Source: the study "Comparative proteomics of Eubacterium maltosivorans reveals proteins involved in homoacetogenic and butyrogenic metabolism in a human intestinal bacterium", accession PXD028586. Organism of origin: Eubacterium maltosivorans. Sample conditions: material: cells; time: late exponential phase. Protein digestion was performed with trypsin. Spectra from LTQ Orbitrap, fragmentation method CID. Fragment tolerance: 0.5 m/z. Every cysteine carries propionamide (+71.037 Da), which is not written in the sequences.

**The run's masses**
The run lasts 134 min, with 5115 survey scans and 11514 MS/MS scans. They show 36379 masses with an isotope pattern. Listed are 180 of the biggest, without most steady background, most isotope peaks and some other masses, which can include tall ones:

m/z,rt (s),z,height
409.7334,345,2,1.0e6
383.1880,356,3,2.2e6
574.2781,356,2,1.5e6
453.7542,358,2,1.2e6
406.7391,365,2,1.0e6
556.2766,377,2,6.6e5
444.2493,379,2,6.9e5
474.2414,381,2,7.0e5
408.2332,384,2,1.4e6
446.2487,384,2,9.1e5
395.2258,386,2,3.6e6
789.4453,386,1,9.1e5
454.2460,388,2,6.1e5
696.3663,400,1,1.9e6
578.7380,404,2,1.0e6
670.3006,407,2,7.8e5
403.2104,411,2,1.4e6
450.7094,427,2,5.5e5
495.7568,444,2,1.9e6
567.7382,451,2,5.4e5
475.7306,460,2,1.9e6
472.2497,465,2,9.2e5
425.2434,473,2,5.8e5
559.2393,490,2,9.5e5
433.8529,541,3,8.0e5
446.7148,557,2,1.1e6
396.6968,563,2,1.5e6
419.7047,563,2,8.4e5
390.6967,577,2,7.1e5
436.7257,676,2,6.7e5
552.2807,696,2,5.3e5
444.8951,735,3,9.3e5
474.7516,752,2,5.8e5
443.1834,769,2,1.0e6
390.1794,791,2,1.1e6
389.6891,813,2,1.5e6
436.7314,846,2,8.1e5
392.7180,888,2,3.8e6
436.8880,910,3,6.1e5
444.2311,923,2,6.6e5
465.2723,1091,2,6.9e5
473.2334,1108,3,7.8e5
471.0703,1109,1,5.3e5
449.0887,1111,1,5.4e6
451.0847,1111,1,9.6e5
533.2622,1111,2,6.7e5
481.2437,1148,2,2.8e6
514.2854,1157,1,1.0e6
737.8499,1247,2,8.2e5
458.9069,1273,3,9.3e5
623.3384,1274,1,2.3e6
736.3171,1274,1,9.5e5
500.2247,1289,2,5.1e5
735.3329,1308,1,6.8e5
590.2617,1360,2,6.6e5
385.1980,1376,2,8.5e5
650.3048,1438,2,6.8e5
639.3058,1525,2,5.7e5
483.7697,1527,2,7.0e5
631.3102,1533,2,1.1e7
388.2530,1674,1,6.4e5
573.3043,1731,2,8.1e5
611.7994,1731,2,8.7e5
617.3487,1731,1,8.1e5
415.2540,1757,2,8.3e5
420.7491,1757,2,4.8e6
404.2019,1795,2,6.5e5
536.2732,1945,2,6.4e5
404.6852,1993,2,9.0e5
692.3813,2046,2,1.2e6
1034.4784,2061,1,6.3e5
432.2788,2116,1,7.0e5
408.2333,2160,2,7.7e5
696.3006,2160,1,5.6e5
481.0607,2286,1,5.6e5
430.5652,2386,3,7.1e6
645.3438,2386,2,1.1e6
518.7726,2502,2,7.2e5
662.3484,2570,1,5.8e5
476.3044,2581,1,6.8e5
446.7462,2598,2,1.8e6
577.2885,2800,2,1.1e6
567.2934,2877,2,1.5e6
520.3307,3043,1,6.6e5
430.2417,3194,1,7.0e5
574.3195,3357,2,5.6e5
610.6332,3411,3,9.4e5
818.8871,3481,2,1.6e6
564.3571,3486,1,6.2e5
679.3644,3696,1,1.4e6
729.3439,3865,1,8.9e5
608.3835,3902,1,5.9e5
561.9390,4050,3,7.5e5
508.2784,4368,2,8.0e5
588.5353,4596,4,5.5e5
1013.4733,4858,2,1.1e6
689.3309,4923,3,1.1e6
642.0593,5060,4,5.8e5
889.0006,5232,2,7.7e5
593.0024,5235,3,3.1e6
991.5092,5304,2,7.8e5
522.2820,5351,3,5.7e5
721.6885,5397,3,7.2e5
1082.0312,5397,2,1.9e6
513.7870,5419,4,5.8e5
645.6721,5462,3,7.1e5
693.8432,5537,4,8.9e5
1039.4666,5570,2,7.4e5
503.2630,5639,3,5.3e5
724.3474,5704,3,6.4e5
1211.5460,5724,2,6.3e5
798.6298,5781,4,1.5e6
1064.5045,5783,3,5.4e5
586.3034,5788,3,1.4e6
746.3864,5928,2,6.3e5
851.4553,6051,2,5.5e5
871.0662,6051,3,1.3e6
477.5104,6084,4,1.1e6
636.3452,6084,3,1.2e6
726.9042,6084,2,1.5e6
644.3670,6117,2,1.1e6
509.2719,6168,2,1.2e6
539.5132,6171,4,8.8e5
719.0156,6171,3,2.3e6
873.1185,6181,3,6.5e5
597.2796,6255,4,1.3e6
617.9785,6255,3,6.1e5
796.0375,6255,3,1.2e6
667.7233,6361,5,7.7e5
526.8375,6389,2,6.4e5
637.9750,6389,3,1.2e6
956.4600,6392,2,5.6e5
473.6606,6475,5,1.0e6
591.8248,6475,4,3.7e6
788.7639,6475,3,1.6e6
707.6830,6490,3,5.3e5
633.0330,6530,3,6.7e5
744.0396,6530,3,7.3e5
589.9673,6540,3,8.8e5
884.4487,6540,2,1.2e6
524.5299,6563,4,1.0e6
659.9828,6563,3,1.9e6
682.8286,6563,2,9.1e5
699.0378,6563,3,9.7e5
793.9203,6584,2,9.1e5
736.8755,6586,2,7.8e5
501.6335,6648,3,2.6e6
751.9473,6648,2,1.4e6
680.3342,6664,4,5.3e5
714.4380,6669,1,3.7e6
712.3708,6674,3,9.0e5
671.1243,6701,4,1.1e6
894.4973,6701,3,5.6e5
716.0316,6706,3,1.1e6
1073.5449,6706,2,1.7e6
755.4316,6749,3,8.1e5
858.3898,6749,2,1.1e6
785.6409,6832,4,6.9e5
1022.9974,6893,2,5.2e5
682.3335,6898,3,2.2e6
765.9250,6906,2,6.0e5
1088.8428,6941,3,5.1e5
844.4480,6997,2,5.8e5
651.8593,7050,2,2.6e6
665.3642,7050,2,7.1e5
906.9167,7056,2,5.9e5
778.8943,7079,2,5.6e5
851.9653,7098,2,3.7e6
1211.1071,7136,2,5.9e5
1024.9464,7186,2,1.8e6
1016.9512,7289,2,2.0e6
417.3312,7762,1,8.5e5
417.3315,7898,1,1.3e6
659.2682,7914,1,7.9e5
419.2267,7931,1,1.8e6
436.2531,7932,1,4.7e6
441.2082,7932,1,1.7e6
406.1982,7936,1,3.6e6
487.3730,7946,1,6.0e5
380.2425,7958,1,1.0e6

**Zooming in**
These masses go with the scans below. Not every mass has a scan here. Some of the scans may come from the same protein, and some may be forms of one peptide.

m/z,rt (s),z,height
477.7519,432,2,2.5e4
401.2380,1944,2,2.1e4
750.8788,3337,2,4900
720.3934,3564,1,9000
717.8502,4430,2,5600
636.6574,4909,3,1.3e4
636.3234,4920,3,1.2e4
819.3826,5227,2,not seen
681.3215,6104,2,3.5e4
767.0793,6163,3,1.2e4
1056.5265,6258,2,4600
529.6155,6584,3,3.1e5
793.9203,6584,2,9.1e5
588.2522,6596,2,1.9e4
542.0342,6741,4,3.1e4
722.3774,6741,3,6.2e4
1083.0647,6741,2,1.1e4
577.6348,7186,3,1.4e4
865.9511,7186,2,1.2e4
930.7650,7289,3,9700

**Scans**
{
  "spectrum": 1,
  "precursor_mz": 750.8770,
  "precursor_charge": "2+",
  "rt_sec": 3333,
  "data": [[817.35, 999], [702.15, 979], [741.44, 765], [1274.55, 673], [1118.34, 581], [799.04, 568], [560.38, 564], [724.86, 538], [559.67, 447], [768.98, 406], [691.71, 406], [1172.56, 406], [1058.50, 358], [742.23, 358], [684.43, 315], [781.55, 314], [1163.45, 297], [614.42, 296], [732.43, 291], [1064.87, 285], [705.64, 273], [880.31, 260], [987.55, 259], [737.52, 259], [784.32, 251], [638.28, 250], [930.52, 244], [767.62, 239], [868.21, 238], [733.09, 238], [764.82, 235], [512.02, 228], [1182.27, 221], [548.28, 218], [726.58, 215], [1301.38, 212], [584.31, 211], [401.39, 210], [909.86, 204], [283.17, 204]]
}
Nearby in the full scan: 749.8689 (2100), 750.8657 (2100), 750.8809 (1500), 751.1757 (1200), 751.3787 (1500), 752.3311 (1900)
Possible identities:
  IITDAGLDPETEAR: high
From: DeoR/GlpR transcriptional regulator (CPZ25_000940, A0A4P9C5L2)
Matched peaks: 817.35 = y7+ | 702.15 = y6+ | 741.44 = precursor-H2O++ | 1274.55 = y12+ | 1058.50 = y10+ | 684.43 = b7+ | 987.55 = y9+ | 638.28 = y12++ | 930.52 = y8+

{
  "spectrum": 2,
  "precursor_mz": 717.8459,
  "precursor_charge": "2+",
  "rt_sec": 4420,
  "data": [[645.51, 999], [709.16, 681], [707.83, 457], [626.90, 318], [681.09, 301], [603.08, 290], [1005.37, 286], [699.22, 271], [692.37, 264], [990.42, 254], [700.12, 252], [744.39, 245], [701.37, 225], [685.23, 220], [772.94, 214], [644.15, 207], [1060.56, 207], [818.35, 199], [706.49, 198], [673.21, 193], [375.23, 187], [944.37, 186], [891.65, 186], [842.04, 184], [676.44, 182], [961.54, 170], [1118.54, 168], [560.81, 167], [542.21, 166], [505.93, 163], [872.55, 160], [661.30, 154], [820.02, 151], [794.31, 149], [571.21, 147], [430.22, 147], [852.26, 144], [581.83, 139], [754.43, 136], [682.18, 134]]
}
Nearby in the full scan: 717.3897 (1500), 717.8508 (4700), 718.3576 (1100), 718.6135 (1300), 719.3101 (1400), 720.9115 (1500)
Possible identities:
  NSDLNFVGNVEAR: very high
From: Phosphate acyltransferase (plsX, A0A4P9CF13)
Matched peaks: 645.51 = y6+ | 709.16 = precursor-H2O++ | 1005.37 = y9+ | 744.39 = y7+ | 1060.56 = b10+ | 673.21 = b6-H2O+ | 375.23 = y3+ | 944.37 = b9-NH3+ | 891.65 = y8+ | 961.54 = b9+ | 1118.54 = y10+ | 430.22 = b4+

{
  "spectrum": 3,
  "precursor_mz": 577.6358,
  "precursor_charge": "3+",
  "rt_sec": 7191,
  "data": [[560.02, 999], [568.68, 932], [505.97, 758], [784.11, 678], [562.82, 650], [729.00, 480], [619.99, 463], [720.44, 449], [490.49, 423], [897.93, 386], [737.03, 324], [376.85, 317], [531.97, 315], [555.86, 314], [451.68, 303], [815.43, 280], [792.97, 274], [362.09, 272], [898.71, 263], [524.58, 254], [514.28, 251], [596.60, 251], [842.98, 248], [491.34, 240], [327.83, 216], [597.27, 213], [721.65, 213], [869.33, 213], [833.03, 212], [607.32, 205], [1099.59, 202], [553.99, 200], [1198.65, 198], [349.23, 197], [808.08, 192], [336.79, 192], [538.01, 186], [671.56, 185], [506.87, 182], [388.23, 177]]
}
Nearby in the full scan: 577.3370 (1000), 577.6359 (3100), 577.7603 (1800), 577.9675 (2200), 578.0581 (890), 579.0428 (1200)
Possible identities:
  IQVEDIEALLNMSQK: high
From: Dihydrolipoamide acetyltransferase component of pyruvate dehydrogenase complex (CPZ25_008590, A0A4P9C7M7)
Matched peaks: 784.11 = b14-H2O++ | 562.82 = b10++ | 729.00 = b13++ | 619.99 = b11++ | 720.44 = y6+ | 792.97 = b14++ | 362.09 = y3+ | 607.32 = y5+ | 553.99 = b10-H2O++

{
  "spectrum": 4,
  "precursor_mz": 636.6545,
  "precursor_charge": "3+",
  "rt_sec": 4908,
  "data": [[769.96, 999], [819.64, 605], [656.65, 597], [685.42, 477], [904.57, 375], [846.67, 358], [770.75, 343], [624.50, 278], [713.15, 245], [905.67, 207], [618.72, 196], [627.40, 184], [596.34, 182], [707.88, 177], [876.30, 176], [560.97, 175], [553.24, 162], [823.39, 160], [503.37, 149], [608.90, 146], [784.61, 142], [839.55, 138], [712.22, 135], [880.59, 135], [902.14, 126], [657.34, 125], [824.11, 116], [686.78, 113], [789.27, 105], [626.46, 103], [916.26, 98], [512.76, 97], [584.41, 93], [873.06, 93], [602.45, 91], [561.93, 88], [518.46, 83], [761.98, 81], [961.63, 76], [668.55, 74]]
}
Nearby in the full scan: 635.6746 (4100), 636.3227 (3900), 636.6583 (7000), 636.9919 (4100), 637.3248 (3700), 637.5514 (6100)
Possible identities:
  VGLVNIGSEEEKGSMMVK with an M+1 precursor: high
From: Phosphate acyltransferase (plsX, A0A4P9CF13)
Matched peaks: 769.96 = y14++ | 819.64 = y15++ | 656.65 = y12++ or b13++ | 904.57 = y17++ | 713.15 = y13++ | 596.34 = b6+ | 876.30 = y16++ | 584.41 = y10++ or y16+++

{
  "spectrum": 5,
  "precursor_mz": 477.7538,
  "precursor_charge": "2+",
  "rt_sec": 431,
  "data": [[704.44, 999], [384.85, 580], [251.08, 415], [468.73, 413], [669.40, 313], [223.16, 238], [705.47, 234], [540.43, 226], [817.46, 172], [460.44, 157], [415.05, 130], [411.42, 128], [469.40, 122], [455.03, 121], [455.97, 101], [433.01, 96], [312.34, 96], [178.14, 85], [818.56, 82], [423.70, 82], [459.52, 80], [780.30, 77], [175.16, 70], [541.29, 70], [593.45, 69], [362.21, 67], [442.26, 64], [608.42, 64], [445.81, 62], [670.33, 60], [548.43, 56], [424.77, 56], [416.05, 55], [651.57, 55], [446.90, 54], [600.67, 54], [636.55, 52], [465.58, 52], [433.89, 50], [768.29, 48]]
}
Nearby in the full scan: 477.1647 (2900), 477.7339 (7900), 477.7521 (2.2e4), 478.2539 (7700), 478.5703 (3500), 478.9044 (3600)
Possible identities:
  HIGVGEGTGK: high
From: SufD family Fe-S cluster assembly protein (CPZ25_015610, A0A4V1GML2)
Matched peaks: 704.44 = y8+ | 251.08 = b2+ | 468.73 = precursor-H2O++ | 223.16 = a2+ | 705.47 = y8+ isotope | 817.46 = y9+ | 818.56 = y9+ isotope | 593.45 = b6+ | 362.21 = y4+ | 548.43 = y6+

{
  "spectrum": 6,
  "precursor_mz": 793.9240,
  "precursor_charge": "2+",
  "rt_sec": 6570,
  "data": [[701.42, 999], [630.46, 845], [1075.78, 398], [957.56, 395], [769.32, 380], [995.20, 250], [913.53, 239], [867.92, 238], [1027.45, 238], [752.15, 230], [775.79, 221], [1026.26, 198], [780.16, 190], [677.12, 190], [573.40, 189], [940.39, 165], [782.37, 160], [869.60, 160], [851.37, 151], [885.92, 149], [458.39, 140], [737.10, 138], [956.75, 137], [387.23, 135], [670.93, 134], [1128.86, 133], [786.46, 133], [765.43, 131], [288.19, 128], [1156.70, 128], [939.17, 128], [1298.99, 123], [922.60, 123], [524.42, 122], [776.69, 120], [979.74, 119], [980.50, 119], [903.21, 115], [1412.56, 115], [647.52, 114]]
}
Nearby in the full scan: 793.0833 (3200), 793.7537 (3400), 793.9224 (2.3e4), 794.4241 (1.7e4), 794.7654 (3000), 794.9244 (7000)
Possible identities:
  ESTLENLVAGDAVLR: very high
From: ATP-binding protein (CPZ25_019410, A0A4P9CCS6)
Matched peaks: 701.42 = y7+ | 630.46 = y6+ | 957.56 = b9+ | 769.32 = b7-H2O+ | 913.53 = y9+ | 1027.45 = y10+ | 677.12 = y13-H2O++ | 573.40 = y5+ | 940.39 = b9-NH3+ | 869.60 = b8-NH3+ | 458.39 = y4+ | 387.23 = y3+ | 288.19 = y2+ | 1156.70 = y11+ | 1412.56 = b14+

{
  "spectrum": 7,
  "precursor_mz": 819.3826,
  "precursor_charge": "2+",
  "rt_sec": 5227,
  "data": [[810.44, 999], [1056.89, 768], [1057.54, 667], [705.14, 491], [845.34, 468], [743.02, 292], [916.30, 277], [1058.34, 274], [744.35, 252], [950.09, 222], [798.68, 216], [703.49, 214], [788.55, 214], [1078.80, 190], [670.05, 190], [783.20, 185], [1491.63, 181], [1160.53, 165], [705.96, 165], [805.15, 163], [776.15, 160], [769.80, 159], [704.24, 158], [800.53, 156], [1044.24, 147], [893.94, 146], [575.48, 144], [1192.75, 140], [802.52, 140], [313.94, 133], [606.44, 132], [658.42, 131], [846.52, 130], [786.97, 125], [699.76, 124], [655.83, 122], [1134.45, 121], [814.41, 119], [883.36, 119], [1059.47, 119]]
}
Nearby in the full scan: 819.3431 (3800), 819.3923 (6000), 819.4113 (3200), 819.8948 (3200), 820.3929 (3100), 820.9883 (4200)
Possible identities:
  QFDSDEAGGAPFLGVK: high
From: Phosphate acyltransferase (plsX, A0A4P9CF13)
Matched peaks: 810.44 = precursor-H2O++ | 1057.54 = b11-H2O+ | 705.14 = b6-NH3+ | 845.34 = y9+ | 916.30 = y10+ | 788.55 = y8+ | 1491.63 = b15+ | 1160.53 = y12+ | 705.96 = b6-NH3+ isotope | 776.15 = b7-NH3+ | 846.52 = y9+ isotope

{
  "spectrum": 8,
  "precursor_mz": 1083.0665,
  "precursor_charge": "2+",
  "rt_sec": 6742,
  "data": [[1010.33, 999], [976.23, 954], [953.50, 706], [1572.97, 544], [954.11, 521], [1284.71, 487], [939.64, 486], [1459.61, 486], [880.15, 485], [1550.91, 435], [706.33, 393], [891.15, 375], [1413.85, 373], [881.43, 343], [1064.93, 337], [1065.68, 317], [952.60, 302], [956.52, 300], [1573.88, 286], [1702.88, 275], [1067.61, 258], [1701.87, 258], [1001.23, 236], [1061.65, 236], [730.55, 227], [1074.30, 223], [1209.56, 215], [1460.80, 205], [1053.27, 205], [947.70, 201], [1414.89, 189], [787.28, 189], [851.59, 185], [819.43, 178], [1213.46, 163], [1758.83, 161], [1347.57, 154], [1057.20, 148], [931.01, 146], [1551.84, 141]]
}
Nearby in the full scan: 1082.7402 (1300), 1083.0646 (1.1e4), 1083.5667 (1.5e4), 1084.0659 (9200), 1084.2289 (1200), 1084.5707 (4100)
Possible identities:
  TLGLTEHEAEQHIIEGFLK: very high
From: SufD family Fe-S cluster assembly protein (CPZ25_015610, A0A4V1GML2)
Matched peaks: 1010.33 = b18++ | 976.23 = y17++ | 953.50 = b17++ | 1572.97 = b14+ | 1284.71 = y11+ | 1459.61 = b13+ | 880.15 = b16++ | 1550.91 = y13+ | 706.33 = y6+ | 891.15 = y15++ | 1413.85 = y12+ | 881.43 = b8+ | 952.60 = b9+ | 956.52 = y8+ | 1573.88 = b14+ isotope | 1702.88 = b15+ isotope | 1067.61 = y9-NH3+ | 1701.87 = b15+ | 730.55 = b13++ | 1074.30 = precursor-H2O++ | 1209.56 = b11+ | 1460.80 = b13+ isotope | 947.70 = y16++ | 1414.89 = y12+ isotope | 851.59 = b15++ | 819.43 = y7+ | 1213.46 = y10+ | 1758.83 = b16+ | 1551.84 = y13+ isotope

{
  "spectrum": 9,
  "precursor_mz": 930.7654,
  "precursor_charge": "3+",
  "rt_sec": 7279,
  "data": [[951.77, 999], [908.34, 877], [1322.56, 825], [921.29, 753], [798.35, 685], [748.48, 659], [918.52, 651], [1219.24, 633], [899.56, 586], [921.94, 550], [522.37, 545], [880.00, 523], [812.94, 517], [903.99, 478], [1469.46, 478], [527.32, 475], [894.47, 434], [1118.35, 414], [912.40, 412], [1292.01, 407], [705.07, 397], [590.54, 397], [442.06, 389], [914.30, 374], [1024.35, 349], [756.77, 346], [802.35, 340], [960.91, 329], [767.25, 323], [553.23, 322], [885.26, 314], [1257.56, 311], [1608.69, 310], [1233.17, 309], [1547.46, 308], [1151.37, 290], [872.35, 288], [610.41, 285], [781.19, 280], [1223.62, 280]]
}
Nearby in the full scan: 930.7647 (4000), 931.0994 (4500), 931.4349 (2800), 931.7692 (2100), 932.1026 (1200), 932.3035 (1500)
Possible identities:
  VINPETYIEQEAGSYMEMDTTQIK: low
From: SufD family Fe-S cluster assembly protein (CPZ25_015610, A0A4V1GML2), if the peptide is right
Matched peaks: 1322.56 = b23++ | 590.54 = y5+ | 802.35 = y14++ | 553.23 = b5+ | 1151.37 = b20++ | 1223.62 = y21-H2O++

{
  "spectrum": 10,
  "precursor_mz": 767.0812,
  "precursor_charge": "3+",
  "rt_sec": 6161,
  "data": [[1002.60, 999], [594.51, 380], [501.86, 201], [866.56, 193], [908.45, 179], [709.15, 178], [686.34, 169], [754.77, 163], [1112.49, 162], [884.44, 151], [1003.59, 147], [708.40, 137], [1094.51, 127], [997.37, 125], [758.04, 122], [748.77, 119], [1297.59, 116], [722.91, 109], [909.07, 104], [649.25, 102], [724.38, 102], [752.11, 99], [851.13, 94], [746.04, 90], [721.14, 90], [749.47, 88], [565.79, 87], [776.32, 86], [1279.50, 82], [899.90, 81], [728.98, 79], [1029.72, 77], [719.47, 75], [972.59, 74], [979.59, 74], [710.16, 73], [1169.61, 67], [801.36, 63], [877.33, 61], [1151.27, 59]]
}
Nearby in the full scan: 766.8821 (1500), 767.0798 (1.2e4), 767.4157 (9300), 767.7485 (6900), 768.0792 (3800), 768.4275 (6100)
Possible identities:
  ELLKDVADIDGKPEGVAFNIR: very high
From: SufD family Fe-S cluster assembly protein (CPZ25_015610, A0A4V1GML2)
Matched peaks: 1002.60 = y9+ | 594.51 = y11++ | 501.86 = y9++ | 908.45 = y17++ | 709.15 = b20+++ | 686.34 = y19+++ | 1112.49 = b10+ | 884.44 = b8+ | 1003.59 = y9+ isotope | 708.40 = y13++ | 1094.51 = b10-H2O+ | 997.37 = b9+ or b19-H2O++ | 1297.59 = b12+ | 649.25 = b12++ | 724.38 = y20+++ | 851.13 = y16++ | 565.79 = y10++ | 776.32 = y7+ | 719.47 = y6+ | 972.59 = y18++ | 979.59 = b9-H2O+ | 801.36 = y15++

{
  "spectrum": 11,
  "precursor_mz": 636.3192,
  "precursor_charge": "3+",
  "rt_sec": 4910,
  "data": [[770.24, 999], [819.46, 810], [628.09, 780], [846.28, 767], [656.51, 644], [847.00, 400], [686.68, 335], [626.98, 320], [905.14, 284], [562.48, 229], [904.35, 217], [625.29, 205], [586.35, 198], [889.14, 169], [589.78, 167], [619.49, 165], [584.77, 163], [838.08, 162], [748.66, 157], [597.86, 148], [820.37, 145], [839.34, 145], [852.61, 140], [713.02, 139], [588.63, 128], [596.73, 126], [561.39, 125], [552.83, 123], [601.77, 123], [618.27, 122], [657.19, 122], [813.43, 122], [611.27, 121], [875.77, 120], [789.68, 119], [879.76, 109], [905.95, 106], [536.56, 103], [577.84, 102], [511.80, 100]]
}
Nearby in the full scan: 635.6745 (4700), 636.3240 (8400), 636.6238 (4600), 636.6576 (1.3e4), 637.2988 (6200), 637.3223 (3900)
Possible identities:
  VGLVNIGSEEEKGSMMVK: high
From: Phosphate acyltransferase (plsX, A0A4P9CF13)
Matched peaks: 770.24 = y14++ | 819.46 = y15++ | 628.09 = y11++ | 656.51 = y12++ | 713.02 = y13++

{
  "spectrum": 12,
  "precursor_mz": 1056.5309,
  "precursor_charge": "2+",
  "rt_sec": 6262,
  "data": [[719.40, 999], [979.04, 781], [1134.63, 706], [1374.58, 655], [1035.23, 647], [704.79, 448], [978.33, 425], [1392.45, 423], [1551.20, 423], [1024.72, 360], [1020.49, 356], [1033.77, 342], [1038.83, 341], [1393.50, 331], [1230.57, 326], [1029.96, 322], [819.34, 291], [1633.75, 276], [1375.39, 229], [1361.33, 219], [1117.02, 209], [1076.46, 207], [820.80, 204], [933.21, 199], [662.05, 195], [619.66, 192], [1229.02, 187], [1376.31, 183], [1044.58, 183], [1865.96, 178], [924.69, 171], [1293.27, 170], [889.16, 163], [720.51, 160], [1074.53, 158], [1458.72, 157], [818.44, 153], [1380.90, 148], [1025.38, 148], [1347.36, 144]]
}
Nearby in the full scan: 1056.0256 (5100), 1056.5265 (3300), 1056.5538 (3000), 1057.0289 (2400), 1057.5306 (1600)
Possible identities:
  ACDYIIDLGGNSVGTTTLAR with an M+1 precursor: very high
From: ATP-binding protein (CPZ25_019410, A0A4P9CCS6)
Matched peaks: 719.40 = y7+ | 1374.58 = b13-H2O+ | 1035.23 = b9+ | 978.33 = b8+ | 1392.45 = b13+ | 1020.49 = y19++ | 1393.50 = b13+ isotope | 1633.75 = b16-H2O+ | 1375.39 = b13-H2O+ isotope | 1361.33 = y14+ | 1076.46 = y11+ | 933.21 = y18++ | 662.05 = y6+ | 1865.96 = y18+ | 1293.27 = b12+ | 720.51 = y7+ isotope | 1074.53 = b10-H2O+ | 818.44 = y8+

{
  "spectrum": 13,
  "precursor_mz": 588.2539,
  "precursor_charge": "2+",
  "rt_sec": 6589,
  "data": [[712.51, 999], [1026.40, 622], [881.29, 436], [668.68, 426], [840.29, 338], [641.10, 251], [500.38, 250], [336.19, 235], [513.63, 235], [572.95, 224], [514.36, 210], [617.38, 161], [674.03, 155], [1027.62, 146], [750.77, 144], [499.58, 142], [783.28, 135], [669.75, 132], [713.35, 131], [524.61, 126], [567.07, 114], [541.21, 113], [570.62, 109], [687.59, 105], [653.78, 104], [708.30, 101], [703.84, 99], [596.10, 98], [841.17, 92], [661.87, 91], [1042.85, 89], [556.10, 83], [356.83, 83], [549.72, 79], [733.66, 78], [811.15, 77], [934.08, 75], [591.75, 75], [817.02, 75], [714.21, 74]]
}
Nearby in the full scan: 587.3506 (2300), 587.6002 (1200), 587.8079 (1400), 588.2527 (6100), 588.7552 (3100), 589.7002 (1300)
Possible identities:
  FFMREEWM: very high
From: ATP-binding protein (CPZ25_019410, A0A4P9CCS6)
Matched peaks: 1026.40 = b7+ | 881.29 = y6+ | 840.29 = b6+ | 336.19 = y2+ | 841.17 = b6+ isotope

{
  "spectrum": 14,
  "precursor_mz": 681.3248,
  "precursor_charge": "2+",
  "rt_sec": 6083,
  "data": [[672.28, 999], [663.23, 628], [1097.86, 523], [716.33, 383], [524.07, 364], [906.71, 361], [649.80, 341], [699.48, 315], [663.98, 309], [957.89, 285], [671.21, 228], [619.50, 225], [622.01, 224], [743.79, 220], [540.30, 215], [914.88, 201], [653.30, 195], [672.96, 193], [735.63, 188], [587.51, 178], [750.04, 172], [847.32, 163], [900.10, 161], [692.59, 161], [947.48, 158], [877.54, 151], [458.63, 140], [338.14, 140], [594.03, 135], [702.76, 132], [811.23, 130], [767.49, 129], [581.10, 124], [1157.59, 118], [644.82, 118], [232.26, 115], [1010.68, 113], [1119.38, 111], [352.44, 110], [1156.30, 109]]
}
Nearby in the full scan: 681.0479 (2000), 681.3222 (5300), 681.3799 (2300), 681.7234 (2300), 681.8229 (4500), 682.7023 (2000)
Possible identities:
  YTSYMEEIIGR: very high
From: ATP-binding protein (CPZ25_019410, A0A4P9CCS6)
Matched peaks: 672.28 = precursor-H2O++ | 1097.86 = y9+ | 716.33 = y6+ | 587.51 = y5+ | 847.32 = y7+ | 232.26 = y2+ | 1010.68 = y8+

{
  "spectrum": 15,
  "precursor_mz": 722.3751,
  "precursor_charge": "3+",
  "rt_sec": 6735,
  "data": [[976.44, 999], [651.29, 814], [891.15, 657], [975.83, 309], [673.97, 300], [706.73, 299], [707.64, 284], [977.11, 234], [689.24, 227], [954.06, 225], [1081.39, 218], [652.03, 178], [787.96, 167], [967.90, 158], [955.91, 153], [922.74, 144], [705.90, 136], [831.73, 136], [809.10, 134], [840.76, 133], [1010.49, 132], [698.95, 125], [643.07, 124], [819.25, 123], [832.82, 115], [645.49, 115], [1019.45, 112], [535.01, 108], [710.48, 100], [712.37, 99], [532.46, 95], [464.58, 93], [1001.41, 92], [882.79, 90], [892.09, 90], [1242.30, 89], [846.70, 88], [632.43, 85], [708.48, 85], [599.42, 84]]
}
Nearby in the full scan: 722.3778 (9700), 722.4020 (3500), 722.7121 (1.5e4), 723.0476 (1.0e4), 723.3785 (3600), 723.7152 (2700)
Same neutral mass as scan 8, in a different charge state and at about the same time. Shared peaks include scan 8's y7+, y15++ and y17++.
Possible identities:
  TLGLTEHEAEQHIIEGFLK: very high
From: SufD family Fe-S cluster assembly protein (CPZ25_015610, A0A4V1GML2)
Matched peaks: 976.44 = y17++ | 651.29 = y17+++ | 891.15 = y15++ | 673.97 = b12++ | 1081.39 = b10+ | 840.76 = y14++ | 643.07 = y11++ | 819.25 = y7+

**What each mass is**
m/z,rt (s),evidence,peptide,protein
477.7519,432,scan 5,HIGVGEGTGK,SufD family Fe-S cluster assembly protein (A0A4V1GML2)
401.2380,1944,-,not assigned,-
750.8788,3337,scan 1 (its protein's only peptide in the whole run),IITDAGLDPETEAR,DeoR/GlpR transcriptional regulator (A0A4P9C5L2) (rests on one peptide)
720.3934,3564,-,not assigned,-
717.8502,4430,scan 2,NSDLNFVGNVEAR,plsX
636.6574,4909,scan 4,VGLVNIGSEEEKGSMMVK with an M+1 precursor,plsX
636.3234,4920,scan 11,VGLVNIGSEEEKGSMMVK,plsX
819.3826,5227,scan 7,QFDSDEAGGAPFLGVK,plsX
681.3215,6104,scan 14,YTSYMEEIIGR,ATP-binding protein (A0A4P9CCS6)
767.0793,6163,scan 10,ELLKDVADIDGKPEGVAFNIR,SufD family Fe-S cluster assembly protein (A0A4V1GML2)
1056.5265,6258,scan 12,ACDYIIDLGGNSVGTTTLAR with an M+1 precursor,ATP-binding protein (A0A4P9CCS6)
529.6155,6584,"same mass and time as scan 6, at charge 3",ESTLENLVAGDAVLR,ATP-binding protein (A0A4P9CCS6)
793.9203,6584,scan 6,ESTLENLVAGDAVLR,ATP-binding protein (A0A4P9CCS6)
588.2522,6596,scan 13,FFMREEWM,ATP-binding protein (A0A4P9CCS6)
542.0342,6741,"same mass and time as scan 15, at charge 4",TLGLTEHEAEQHIIEGFLK,SufD family Fe-S cluster assembly protein (A0A4V1GML2)
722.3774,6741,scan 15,TLGLTEHEAEQHIIEGFLK,SufD family Fe-S cluster assembly protein (A0A4V1GML2)
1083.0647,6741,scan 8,TLGLTEHEAEQHIIEGFLK,SufD family Fe-S cluster assembly protein (A0A4V1GML2)
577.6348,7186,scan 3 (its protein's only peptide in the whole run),IQVEDIEALLNMSQK,Dihydrolipoamide acetyltransferase component of pyruvate dehydrogenase complex (A0A4P9C7M7) (rests on one peptide)
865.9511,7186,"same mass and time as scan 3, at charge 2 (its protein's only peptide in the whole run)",IQVEDIEALLNMSQK,Dihydrolipoamide acetyltransferase component of pyruvate dehydrogenase complex (A0A4P9C7M7) (rests on one peptide)
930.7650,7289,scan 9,VINPETYIEQEAGSYMEMDTTQIK (uncertain),"SufD family Fe-S cluster assembly protein (A0A4V1GML2), if the peptide is right"

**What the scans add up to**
- Scans 2, 4, 7 and 11: 3 peptides of Phosphate acyltransferase (plsX, A0A4P9CF13). These scans cover residues 174-191, 199-211 and 273-288 of its 338 residues.
- Scans 5, 8, 10 and 15: 3 peptides of SufD family Fe-S cluster assembly protein (CPZ25_015610, A0A4V1GML2). These scans cover residues 7-27, 130-139 and 288-306 of its 306 residues. Scan 9 may belong here too.
- Scans 6, 12, 13 and 14: 4 peptides of ATP-binding protein (CPZ25_019410, A0A4P9CCS6). These scans cover residues 92-111, 167-181, 193-203 and 217-224 of its 224 residues.